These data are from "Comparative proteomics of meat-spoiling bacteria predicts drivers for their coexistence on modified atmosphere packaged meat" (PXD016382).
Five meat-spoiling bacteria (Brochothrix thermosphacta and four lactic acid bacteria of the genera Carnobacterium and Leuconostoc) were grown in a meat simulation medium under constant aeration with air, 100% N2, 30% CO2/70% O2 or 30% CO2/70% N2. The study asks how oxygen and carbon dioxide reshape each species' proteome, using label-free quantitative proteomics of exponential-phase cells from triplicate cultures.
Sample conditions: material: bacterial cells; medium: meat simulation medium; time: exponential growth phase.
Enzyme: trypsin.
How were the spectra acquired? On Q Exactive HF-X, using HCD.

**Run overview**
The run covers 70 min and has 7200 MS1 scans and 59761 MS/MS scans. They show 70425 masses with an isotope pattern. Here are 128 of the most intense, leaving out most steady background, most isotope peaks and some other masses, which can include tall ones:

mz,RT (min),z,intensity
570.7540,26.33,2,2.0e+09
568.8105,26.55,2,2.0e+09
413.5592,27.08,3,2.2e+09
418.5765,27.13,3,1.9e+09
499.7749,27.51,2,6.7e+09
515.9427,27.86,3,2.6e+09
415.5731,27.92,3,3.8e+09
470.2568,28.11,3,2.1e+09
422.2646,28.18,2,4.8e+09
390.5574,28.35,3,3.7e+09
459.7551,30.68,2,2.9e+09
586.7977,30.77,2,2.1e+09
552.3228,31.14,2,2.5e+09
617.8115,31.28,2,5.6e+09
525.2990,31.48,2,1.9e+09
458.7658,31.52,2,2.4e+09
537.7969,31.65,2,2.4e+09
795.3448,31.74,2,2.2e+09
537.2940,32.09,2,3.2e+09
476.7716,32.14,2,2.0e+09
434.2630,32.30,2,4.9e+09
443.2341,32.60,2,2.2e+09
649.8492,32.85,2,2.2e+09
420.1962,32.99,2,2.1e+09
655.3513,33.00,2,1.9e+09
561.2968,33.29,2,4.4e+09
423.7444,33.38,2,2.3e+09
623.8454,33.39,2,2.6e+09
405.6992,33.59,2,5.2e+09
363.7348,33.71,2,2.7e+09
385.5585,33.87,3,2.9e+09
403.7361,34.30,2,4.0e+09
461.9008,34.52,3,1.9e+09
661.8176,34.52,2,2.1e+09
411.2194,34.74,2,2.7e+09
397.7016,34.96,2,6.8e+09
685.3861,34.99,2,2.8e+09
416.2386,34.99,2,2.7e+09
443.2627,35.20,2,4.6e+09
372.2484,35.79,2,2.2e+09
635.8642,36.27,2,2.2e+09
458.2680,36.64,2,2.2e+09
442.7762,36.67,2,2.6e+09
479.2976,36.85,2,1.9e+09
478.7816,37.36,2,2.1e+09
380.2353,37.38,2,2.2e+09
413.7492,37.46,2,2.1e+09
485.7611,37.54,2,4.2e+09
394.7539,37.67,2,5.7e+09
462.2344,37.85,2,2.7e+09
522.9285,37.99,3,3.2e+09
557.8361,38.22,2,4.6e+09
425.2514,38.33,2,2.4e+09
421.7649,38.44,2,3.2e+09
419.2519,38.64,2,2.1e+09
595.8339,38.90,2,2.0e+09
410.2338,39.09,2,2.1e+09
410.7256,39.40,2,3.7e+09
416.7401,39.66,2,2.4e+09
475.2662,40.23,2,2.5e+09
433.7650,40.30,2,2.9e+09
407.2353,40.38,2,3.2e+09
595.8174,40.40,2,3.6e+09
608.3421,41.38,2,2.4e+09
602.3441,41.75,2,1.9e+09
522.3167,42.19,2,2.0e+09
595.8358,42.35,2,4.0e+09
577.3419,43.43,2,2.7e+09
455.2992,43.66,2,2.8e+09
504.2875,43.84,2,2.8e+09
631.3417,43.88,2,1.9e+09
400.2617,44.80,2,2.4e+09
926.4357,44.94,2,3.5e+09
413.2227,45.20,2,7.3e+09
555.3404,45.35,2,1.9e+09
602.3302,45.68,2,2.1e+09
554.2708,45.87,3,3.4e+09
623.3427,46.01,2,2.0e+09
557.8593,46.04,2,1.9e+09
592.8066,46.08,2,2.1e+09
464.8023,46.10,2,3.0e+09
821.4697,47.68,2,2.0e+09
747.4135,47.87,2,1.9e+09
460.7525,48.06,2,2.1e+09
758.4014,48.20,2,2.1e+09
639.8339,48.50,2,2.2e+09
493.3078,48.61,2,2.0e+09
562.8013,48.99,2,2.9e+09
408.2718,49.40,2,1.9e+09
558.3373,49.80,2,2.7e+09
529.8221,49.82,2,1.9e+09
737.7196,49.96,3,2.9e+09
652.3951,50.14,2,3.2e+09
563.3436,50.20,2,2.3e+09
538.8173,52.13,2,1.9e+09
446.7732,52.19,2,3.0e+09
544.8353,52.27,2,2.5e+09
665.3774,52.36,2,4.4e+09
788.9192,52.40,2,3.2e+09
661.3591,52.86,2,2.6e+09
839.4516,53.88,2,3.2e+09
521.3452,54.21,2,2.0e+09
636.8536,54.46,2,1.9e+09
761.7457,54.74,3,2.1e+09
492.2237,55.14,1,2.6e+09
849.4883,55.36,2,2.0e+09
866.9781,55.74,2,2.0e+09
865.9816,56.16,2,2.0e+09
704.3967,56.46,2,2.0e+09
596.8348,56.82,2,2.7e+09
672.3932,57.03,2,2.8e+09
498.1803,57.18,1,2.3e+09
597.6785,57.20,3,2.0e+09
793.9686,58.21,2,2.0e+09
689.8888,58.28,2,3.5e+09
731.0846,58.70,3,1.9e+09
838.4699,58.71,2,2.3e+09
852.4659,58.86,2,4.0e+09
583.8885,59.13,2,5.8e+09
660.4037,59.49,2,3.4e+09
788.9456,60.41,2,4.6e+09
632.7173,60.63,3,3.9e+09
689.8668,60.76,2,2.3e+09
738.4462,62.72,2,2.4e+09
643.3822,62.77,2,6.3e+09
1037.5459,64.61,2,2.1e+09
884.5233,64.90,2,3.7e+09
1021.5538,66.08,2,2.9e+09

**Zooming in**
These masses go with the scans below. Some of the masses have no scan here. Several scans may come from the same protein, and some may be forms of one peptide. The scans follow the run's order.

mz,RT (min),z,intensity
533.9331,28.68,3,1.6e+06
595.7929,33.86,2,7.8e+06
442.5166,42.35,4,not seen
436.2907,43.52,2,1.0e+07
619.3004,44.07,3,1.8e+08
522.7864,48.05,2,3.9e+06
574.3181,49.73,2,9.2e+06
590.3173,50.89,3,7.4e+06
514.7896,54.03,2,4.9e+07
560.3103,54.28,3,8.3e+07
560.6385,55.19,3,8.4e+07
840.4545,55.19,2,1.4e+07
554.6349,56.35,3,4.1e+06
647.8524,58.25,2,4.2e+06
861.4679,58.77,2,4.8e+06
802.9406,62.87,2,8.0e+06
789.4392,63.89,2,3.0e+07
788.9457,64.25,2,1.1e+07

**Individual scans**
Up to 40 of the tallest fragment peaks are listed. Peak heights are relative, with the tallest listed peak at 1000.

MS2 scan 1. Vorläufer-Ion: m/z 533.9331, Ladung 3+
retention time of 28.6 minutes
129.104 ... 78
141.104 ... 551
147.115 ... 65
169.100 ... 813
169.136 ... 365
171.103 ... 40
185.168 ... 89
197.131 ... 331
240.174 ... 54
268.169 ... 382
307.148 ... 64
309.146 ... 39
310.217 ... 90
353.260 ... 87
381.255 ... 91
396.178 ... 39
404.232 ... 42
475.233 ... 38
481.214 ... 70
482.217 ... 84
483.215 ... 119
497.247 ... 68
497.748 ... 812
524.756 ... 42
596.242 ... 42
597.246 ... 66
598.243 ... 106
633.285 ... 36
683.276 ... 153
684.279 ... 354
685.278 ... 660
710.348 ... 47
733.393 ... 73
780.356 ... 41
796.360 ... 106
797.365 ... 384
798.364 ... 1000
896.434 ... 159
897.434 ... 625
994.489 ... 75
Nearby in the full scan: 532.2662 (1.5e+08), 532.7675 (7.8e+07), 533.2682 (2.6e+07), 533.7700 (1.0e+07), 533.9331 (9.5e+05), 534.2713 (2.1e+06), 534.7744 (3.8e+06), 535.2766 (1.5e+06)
Fragment ions: none made
Match: no confident match

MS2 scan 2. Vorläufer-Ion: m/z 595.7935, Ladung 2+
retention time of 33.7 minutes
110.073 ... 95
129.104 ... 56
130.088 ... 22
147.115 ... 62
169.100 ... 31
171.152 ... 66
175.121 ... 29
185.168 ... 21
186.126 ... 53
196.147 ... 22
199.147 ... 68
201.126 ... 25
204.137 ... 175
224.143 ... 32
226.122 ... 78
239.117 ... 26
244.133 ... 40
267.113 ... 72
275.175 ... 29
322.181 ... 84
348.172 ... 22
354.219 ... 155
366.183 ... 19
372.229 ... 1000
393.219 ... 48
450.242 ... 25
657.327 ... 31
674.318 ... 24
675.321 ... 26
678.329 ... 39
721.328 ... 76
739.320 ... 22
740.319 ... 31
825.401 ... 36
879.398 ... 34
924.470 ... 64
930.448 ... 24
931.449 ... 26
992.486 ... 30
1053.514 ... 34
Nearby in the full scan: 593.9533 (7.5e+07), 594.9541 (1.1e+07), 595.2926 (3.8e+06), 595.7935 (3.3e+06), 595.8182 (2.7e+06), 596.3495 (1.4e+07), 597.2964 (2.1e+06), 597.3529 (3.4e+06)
Fragment ions: 175.121 = y1; 678.329 = y5; 825.401 = y6; 924.470 = y7; 1053.514 = y8; 267.113 = b2; 366.183 = b3; 348.172 = b3-H2O; 239.117 = a2; 110.073 = immonium H
Match: HEVFPYNER - 0.99

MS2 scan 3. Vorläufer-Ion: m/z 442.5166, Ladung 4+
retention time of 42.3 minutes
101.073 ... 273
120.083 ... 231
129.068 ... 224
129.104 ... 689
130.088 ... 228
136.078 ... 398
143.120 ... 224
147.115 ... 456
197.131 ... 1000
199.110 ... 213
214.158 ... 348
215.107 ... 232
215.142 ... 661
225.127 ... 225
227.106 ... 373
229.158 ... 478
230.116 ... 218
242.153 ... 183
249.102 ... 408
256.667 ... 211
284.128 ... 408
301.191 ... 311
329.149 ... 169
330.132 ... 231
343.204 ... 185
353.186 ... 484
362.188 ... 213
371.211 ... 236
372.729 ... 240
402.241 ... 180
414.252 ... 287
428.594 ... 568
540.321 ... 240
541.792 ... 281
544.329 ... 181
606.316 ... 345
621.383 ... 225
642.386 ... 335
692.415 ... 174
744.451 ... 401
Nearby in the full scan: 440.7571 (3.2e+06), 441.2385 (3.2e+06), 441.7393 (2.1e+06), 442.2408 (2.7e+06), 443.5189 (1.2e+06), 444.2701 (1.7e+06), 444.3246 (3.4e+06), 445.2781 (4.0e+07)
Fragment ions: 147.115 = y1; 301.191 = y3; 744.451 = y7; 372.729 = y7++; 642.386 = y12++; 428.594 = y12+++; 129.104 = y1-H2O; 130.088 = y1-NH3; 225.127 = b2-H2O; 353.186 = b3-H2O; 215.142 = a2; 343.204 = a3; 540.321 = int(PASK[Carbamidomethyl]V); 101.073 = immonium Q; 120.083 = immonium F
Match: EIQIPASK[Carbamidomethyl]VPAFKPGK - 0.35

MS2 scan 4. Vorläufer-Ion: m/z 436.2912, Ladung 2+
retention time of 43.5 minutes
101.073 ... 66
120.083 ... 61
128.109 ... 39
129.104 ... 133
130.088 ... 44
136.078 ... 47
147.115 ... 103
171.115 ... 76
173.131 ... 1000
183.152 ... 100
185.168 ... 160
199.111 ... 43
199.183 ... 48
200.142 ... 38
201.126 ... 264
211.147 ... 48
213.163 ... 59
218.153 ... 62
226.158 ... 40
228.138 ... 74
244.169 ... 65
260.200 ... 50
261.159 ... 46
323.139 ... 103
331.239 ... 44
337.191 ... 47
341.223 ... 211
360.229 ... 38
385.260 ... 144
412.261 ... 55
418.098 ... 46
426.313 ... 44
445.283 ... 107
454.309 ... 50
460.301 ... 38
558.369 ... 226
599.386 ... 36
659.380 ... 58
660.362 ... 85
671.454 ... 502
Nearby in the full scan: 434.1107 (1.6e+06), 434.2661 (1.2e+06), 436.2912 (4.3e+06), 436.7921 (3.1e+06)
Fragment ions: 147.115 = y1; 218.153 = y2; 331.239 = y3; 445.283 = y4; 558.369 = y5; 671.454 = y6; 201.126 = b2; 129.104 = y1-H2O; 130.088 = y1-NH3; 200.142 = y2-H2O; 173.131 = a2; 185.168 = int(VI-CO); 213.163 = int(VI); 228.138 = int(IN); 341.223 = int(IIN); 412.261 = int(INIA); 454.309 = int(IINI)
Match: TVIINIAK - 0.99

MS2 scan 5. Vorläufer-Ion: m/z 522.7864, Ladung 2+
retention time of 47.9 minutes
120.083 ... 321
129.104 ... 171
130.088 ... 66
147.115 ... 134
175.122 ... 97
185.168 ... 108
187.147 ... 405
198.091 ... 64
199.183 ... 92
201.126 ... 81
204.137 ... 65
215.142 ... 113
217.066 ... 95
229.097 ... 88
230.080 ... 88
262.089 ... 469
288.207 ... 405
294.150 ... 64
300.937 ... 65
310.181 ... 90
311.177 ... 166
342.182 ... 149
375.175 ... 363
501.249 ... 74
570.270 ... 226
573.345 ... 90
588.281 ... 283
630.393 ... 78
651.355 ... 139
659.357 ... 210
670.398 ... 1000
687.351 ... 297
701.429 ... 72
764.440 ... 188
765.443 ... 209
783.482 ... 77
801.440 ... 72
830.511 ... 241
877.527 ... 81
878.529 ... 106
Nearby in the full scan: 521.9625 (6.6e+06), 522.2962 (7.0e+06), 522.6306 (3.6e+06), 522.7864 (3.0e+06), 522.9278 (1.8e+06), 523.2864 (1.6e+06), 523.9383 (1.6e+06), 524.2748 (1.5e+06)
Fragment ions: 175.122 = y1; 288.207 = y2; 573.345 = y5; 670.398 = y6; 783.482 = y7; 262.089 = b2; 375.175 = b3; 198.091 = b2-CH4SO; 311.177 = b3-CH4SO
Match: M[Oxidation]NLPGLDLR - 0.99

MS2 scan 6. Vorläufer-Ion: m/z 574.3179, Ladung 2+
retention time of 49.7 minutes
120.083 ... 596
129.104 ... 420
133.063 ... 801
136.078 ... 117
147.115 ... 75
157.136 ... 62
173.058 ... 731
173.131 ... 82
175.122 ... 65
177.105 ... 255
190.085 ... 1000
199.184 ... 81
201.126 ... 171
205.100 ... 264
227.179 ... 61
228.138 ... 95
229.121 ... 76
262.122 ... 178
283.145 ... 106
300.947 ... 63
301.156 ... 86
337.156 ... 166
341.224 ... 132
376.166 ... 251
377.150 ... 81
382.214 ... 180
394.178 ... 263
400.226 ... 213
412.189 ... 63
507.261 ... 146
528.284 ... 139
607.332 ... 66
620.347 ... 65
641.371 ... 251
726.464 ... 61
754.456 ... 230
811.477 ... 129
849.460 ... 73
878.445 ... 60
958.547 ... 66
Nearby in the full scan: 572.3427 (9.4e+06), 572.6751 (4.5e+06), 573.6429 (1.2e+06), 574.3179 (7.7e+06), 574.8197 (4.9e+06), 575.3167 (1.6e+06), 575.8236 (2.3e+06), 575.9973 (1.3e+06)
Fragment ions: 133.063 = y1; 190.085 = y2; 337.156 = y3; 394.178 = y4; 507.261 = y5; 620.347 = y6; 173.058 = b2; 301.156 = b3; 400.226 = b4; 528.284 = b5; 641.371 = b6; 754.456 = b7; 811.477 = b8; 958.547 = b9; 376.166 = y4-H2O; 377.150 = y4-NH3; 283.145 = b3-H2O; 382.214 = b4-H2O; 726.464 = a7; 177.105 = int(GF-CO); 199.184 = int(LI-CO); 205.100 = int(GF); 227.179 = int(LI); 228.138 = int(VQ); 262.122 = int(GFG); 341.224 = int(VQL); 120.083 = immonium F
Match: GDKVQLIGFGN - 0.99

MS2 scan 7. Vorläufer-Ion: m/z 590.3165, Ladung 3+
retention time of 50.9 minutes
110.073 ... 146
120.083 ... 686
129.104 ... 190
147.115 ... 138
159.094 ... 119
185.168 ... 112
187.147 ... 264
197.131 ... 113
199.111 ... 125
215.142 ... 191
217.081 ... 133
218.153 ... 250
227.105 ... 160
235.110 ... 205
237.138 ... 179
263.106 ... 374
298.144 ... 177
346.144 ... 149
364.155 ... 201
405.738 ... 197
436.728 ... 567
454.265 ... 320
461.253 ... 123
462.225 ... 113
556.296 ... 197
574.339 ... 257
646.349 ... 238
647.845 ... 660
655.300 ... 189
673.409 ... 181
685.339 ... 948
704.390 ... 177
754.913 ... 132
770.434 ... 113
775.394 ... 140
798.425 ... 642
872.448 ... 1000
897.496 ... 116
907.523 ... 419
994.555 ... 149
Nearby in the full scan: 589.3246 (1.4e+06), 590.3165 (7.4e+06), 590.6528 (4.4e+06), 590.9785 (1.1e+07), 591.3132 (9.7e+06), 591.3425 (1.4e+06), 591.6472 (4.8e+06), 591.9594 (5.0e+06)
Fragment ions: 147.115 = y1; 218.153 = y2; 462.225 = y4; 646.349 = y6; 775.394 = y7; 872.448 = y8; 436.728 = y8++; 237.138 = b2; 556.296 = b5; 685.339 = b6; 798.425 = b7; 897.496 = b8; 994.555 = b9; 129.104 = y1-H2O; 770.434 = a7; 197.131 = int(VP); 199.111 = int(PE-CO); 227.105 = int(PE); 298.144 = int(PEA); 655.300 = int(PEAIED); 110.073 = immonium H
Match: HVYGVEIVPEAIEDAK - 0.99
Further peaks fit a co-eluting peptide: FDTLGGWSPHVLSAQR [z=3] - 263.106 = b2; 364.155 = b3; 461.253 = y4; 574.339 = y5; 673.409 = y6; 907.523 = y8

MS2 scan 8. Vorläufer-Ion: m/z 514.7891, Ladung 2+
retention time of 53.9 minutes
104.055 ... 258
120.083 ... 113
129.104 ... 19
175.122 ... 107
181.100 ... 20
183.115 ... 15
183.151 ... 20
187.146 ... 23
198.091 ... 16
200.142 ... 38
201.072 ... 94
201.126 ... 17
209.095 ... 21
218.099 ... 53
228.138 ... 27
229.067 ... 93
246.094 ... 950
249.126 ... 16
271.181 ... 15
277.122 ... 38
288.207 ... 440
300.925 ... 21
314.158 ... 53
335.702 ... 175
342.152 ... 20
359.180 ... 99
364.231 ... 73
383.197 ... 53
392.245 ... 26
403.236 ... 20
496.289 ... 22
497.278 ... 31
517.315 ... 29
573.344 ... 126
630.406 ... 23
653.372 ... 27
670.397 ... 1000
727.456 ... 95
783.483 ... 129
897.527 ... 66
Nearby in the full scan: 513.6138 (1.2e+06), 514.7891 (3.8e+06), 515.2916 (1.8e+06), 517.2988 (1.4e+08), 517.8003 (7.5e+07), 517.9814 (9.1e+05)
Compared with scan 5, this peptide measures about 15.99 Da lighter. Shared peaks include that scan's y1, y2, y5, y6 and y7. Moved by the same mass: that scan's b2 to 246.094, b3 to 359.180.
Fragment ions: 175.122 = y1; 288.207 = y2; 403.236 = y3; 573.344 = y5; 670.397 = y6; 335.702 = y6++; 783.483 = y7; 392.245 = y7++; 897.527 = y8; 246.094 = b2; 359.180 = b3; 271.181 = y2-NH3; 653.372 = y6-NH3; 229.067 = b2-NH3; 342.152 = b3-NH3; 218.099 = a2; 200.142 = int(NL-CO); 228.138 = int(NL); 383.197 = int(PGLD); 104.055 = immonium M
Match: MNLPGLDLR - 0.99

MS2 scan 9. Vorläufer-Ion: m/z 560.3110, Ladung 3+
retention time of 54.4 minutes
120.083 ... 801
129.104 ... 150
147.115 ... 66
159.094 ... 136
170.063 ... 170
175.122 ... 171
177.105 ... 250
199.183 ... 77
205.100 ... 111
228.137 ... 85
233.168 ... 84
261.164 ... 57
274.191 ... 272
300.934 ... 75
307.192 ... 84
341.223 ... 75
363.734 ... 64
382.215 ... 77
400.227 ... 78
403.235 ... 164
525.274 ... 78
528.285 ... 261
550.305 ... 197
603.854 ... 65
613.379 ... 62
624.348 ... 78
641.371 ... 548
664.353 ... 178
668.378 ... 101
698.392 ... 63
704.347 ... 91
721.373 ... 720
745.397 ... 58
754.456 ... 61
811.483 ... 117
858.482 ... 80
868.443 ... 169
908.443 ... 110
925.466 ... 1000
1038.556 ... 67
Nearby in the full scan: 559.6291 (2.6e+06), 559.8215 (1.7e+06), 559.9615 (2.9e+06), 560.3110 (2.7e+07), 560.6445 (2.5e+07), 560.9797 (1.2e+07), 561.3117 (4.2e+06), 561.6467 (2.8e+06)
Relative to scan 6, the neutral mass is about 531.29 Da heavier. The peaks in common include scan 6's b4, b5, b6, b7 and b8. Moved by the same mass: scan 6's y1 to 664.353 (y5 here), y2 to 721.373 (y6 here), y3 to 868.443 (y7 here), y4 to 925.466 (y8 here), y5 to 1038.556 (y9 here).
Fragment ions: 175.122 = y1; 274.191 = y2; 403.235 = y3; 550.305 = y4; 664.353 = y5; 721.373 = y6; 868.443 = y7; 925.466 = y8; 1038.556 = y9; 400.227 = b4; 528.285 = b5; 641.371 = b6; 754.456 = b7; 811.483 = b8; 704.347 = y6-NH3; 908.443 = y8-NH3; 382.215 = b4-H2O; 624.348 = b6-NH3; 613.379 = a6; 177.105 = int(GF-CO); 205.100 = int(GF); 228.137 = int(VQ); 341.223 = int(VQL); 120.083 = immonium F
Match: GDKVQLIGFGNFEVR - 0.99

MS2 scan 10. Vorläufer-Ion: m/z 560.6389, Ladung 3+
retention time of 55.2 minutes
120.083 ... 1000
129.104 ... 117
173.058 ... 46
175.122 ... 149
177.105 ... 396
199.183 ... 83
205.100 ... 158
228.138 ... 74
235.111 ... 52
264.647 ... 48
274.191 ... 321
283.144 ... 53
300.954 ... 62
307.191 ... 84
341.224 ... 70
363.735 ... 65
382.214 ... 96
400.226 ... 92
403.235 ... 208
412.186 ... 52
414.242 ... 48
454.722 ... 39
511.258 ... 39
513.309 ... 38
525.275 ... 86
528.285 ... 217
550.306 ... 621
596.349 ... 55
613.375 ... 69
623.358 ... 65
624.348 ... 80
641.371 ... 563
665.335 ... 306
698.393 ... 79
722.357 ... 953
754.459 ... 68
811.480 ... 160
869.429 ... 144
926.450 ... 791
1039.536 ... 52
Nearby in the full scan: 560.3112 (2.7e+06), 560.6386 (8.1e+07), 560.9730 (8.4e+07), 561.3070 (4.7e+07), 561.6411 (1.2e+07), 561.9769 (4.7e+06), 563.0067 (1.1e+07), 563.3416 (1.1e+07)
Relative to scan 9, the neutral mass is about 0.98 Da heavier. Recurring here: that scan's b5, b6, b7, b8, y1, y2, y3 and y4. Shifted by that mass: that scan's y5 to 665.335, y6 to 722.357, y7 to 869.429, y8 to 926.450, y9 to 1039.536.
Fragment ions: 175.122 = y1; 274.191 = y2; 403.235 = y3; 550.306 = y4; 665.335 = y5; 722.357 = y6; 869.429 = y7; 926.450 = y8; 1039.536 = y9; 173.058 = b2; 400.226 = b4; 528.285 = b5; 264.647 = b5++; 641.371 = b6; 754.459 = b7; 811.480 = b8; 454.722 = y8-H2O++; 283.144 = b3-H2O; 382.214 = b4-H2O; 511.258 = b5-NH3; 623.358 = b6-H2O; 624.348 = b6-NH3; 613.375 = a6; 177.105 = int(GF-CO); 205.100 = int(GF); 228.138 = int(VQ); 341.224 = int(VQL); 120.083 = immonium F
Match: GDKVQLIGFGN[Deamidated]FEVR - 0.99

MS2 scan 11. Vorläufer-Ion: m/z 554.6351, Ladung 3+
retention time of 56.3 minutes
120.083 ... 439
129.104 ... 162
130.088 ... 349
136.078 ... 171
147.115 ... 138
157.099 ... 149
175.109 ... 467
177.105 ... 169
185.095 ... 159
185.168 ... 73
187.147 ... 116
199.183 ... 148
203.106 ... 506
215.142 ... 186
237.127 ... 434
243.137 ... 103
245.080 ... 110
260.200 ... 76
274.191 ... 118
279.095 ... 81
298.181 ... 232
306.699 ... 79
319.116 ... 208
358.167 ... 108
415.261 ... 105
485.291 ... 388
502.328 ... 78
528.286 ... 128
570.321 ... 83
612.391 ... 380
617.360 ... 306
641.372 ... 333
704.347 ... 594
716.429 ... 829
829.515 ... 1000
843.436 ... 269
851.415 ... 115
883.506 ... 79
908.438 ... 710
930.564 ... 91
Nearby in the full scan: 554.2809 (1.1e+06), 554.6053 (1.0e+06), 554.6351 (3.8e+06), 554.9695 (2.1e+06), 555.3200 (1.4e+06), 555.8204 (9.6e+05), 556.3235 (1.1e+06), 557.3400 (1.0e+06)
Fragment ions: 274.191 = y2; 704.347 = y6; 851.415 = y7; 908.438 = y8; 528.286 = b5; 641.372 = b6; 120.083 = immonium F
Match: GDKVQLIGFGN[Ammonia-loss]FEVR - 0.35

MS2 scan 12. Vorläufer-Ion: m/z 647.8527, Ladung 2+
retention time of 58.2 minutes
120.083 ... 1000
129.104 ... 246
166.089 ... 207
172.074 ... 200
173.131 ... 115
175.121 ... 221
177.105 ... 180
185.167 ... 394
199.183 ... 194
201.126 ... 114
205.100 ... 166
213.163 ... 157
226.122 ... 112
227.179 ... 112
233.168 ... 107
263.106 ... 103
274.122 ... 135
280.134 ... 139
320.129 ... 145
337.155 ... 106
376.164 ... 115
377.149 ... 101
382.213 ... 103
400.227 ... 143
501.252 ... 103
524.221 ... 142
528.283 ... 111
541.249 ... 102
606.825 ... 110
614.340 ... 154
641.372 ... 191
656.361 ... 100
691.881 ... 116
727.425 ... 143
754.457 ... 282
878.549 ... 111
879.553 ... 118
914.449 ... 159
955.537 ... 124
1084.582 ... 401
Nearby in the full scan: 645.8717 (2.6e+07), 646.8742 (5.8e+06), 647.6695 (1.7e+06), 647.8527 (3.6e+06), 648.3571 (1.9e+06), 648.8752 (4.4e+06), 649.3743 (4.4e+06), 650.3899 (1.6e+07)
Compared with scan 6, the neutral mass is about 147.07 Da heavier. The peaks in common include that scan's b4, b5, b6 and b7. Moved by the same mass: scan 6's y1 to 280.134 (y2 here), y2 to 337.155 (y3 here), y4 to 541.249 (y5 here).
Fragment ions: 166.089 = y1; 280.134 = y2; 337.155 = y3; 541.249 = y5; 400.227 = b4; 528.283 = b5; 641.372 = b6; 754.457 = b7; 263.106 = y2-NH3; 320.129 = y3-NH3; 524.221 = y5-NH3; 382.213 = b4-H2O; 376.164 = int(GFGN); 120.083 = immonium F
Match: GDKVQLIGFGNF - 0.99

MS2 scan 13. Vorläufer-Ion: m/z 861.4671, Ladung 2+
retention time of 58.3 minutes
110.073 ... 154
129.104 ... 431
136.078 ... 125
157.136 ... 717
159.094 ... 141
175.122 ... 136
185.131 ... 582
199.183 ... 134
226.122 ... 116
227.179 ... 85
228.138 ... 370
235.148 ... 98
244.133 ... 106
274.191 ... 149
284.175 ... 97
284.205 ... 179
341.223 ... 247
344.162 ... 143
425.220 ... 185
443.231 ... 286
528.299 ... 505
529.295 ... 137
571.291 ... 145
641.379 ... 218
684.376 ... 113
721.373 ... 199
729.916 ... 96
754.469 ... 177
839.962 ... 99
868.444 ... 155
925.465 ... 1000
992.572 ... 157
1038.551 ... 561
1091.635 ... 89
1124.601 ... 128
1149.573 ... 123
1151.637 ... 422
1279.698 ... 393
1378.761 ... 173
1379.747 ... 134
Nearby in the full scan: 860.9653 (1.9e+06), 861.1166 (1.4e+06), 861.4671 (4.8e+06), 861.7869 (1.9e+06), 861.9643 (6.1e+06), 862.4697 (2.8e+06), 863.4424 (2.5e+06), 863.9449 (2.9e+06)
Against scan 9, the neutral mass is about 43.01 Da heavier. Shared peaks include that scan's y1, y2, y6, y7, y8 and y9. Shifted by that mass: scan 9's b4 to 443.231, b5 to 571.291, b6 to 684.376.
Fragment ions: 175.122 = y1; 274.191 = y2; 721.373 = y6; 868.444 = y7; 925.465 = y8; 1038.551 = y9; 1151.637 = y10; 1279.698 = y11; 1378.761 = y12; 344.162 = b3; 443.231 = b4; 571.291 = b5; 684.376 = b6; 425.220 = b4-H2O; 199.183 = int(LI-CO); 227.179 = int(LI); 228.138 = int(VQ); 244.133 = int(DK); 341.223 = int(VQL)
Match: [Carbamyl]-GDKVQLIGFGNFEVR - 0.80

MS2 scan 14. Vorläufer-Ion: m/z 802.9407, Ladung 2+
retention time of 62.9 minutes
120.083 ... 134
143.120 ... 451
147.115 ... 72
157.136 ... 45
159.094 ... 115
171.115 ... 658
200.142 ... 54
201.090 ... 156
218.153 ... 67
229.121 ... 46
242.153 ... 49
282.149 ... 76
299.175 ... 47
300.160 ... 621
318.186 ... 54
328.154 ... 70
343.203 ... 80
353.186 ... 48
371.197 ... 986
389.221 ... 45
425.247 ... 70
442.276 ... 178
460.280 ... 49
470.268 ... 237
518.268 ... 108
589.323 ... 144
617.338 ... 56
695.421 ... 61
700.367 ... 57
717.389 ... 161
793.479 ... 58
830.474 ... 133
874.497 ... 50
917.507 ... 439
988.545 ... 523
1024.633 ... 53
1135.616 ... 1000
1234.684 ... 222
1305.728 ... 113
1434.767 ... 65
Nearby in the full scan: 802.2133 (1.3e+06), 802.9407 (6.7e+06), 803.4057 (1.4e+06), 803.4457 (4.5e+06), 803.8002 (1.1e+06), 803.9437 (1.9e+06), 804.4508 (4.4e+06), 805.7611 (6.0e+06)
Fragment ions: 147.115 = y1; 218.153 = y2; 460.280 = y4; 589.323 = y5; 717.389 = y6; 830.474 = y7; 917.507 = y8; 988.545 = y9; 1135.616 = y10; 1234.684 = y11; 1305.728 = y12; 1434.767 = y13; 171.115 = b2; 300.160 = b3; 371.197 = b4; 470.268 = b5; 617.338 = b6; 200.142 = y2-H2O; 442.276 = y4-H2O; 700.367 = y6-NH3; 282.149 = b3-H2O; 353.186 = b4-H2O; 143.120 = a2; 343.203 = a4; 201.090 = int(EA); 229.121 = int(VE); 242.153 = int(IQ); 318.186 = int(AVF); 389.221 = int(AVFA); 120.083 = immonium F
Match: AVEAVFASIQET[Formyl]LAK - 0.90

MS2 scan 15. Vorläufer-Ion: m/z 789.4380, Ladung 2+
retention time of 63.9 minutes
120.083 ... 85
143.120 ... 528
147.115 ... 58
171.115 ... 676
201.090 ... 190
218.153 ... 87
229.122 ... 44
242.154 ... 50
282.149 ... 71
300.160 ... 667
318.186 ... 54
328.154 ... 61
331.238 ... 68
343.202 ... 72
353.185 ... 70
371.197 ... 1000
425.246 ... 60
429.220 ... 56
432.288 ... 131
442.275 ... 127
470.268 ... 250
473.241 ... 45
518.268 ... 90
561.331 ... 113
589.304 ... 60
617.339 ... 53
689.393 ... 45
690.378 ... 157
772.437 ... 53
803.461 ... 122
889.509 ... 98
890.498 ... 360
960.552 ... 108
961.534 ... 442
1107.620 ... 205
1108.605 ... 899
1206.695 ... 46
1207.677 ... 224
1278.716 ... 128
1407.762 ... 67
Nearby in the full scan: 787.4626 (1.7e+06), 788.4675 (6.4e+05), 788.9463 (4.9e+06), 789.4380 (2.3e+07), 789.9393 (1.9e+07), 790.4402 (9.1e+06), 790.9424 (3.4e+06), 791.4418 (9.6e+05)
Relative to scan 14, the neutral mass is about 27.01 Da lighter. Recurring here: scan 14's b2, b3, b4, b5, b6, y1 and y2. Shifted by that mass: that scan's y6 to 690.378, y7 to 803.461, y8 to 890.498, y9 to 961.534, y10 to 1108.605.
Fragment ions: 147.115 = y1; 218.153 = y2; 331.238 = y3; 432.288 = y4; 561.331 = y5; 690.378 = y6; 803.461 = y7; 890.498 = y8; 961.534 = y9; 1108.605 = y10; 1207.677 = y11; 1278.716 = y12; 1407.762 = y13; 171.115 = b2; 300.160 = b3; 371.197 = b4; 470.268 = b5; 617.339 = b6; 282.149 = b3-H2O; 353.185 = b4-H2O; 143.120 = a2; 343.202 = a4; 442.275 = a5; 201.090 = int(EA); 229.122 = int(VE); 318.186 = int(AVF); 120.083 = immonium F
Match: AVEAVFASIQ[Deamidated]ETLAK - 0.98

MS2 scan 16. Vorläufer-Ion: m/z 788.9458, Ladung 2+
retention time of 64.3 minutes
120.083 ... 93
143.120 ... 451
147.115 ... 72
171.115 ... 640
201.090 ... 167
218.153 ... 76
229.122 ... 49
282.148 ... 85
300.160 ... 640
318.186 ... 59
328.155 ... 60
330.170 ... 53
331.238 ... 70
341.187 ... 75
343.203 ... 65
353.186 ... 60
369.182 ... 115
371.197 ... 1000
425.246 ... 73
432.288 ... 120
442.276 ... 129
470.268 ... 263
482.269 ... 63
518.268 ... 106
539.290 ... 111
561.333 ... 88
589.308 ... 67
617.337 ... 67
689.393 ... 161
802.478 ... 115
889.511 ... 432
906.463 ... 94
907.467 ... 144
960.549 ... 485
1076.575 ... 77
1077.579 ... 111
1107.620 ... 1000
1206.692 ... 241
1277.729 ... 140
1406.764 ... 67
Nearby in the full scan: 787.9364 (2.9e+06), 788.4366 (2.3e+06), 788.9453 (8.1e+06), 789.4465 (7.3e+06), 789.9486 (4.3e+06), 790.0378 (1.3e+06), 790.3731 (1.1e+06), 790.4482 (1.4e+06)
Compared with scan 15, this peptide measures about 0.98 Da lighter. Recurring here: that scan's b4, b5, b6, y1, y2, y3, y4 and y5. Moved by the same mass: that scan's y6 to 689.393, y7 to 802.478, y8 to 889.511, y9 to 960.549, y10 to 1107.620.
Fragment ions: 147.115 = y1; 218.153 = y2; 331.238 = y3; 432.288 = y4; 561.333 = y5; 689.393 = y6; 802.478 = y7; 889.511 = y8; 960.549 = y9; 1107.620 = y10; 1206.692 = y11; 1277.729 = y12; 1406.764 = y13; 171.115 = b2; 300.160 = b3; 371.197 = b4; 470.268 = b5; 617.337 = b6; 282.148 = b3-H2O; 353.186 = b4-H2O; 143.120 = a2; 343.203 = a4; 442.276 = a5; 201.090 = int(EA); 229.122 = int(VE); 318.186 = int(AVF); 120.083 = immonium F
Match: AVEAVFASIQETLAK - 0.99

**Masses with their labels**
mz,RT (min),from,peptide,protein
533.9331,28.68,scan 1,unknown,-
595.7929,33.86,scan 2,HEVFPYNER,23S rRNA (Uracil(1939)-C(5))-methyltransferase RlmD (A0A1D2LG05)
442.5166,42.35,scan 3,EIQIPASK[Carbamidomethyl]VPAFKPGK (only a guess),"hbs, if the peptide is right"
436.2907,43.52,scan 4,TVIINIAK,Putative membrane protein containing permease domain (A0A2X0QIV9)
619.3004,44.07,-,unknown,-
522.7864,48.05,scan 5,M[Oxidation]NLPGLDLR,UPF0637 protein CNY62_02315 (A0A1D2LTP5)
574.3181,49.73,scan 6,GDKVQLIGFGN,hbs
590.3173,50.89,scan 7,HVYGVEIVPEAIEDAK,23S rRNA (Uracil(1939)-C(5))-methyltransferase RlmD (A0A1D2LG05)
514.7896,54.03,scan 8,MNLPGLDLR,UPF0637 protein CNY62_02315 (A0A1D2LTP5)
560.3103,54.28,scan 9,GDKVQLIGFGNFEVR,hbs
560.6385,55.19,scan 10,GDKVQLIGFGN[Deamidated]FEVR,hbs
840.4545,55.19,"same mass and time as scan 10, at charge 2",GDKVQLIGFGN[Deamidated]FEVR,hbs
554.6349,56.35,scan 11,GDKVQLIGFGN[Ammonia-loss]FEVR (only a guess),"hbs, if the peptide is right"
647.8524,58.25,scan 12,GDKVQLIGFGNF,hbs
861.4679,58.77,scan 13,[Carbamyl]-GDKVQLIGFGNFEVR (uncertain),"hbs, if the peptide is right"
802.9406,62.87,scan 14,AVEAVFASIQET[Formyl]LAK,hbs
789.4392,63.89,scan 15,AVEAVFASIQ[Deamidated]ETLAK,hbs
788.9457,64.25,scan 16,AVEAVFASIQETLAK,hbs

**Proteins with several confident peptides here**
- Scans 2 and 7: 2 peptides of 23S rRNA (Uracil(1939)-C(5))-methyltransferase RlmD (CNY62_10250, A0A1D2LG05). These scans cover residues 185-193 and 333-348 of its 457 residues.
- Scans 6, 9, 10, 12, 14, 15 and 16: 4 peptides of HU family DNA-binding protein (hbs, A0A1D2JWY2). These scans cover residues 25-54 of its 91 residues. Scans 3, 11 and 13 may belong here too.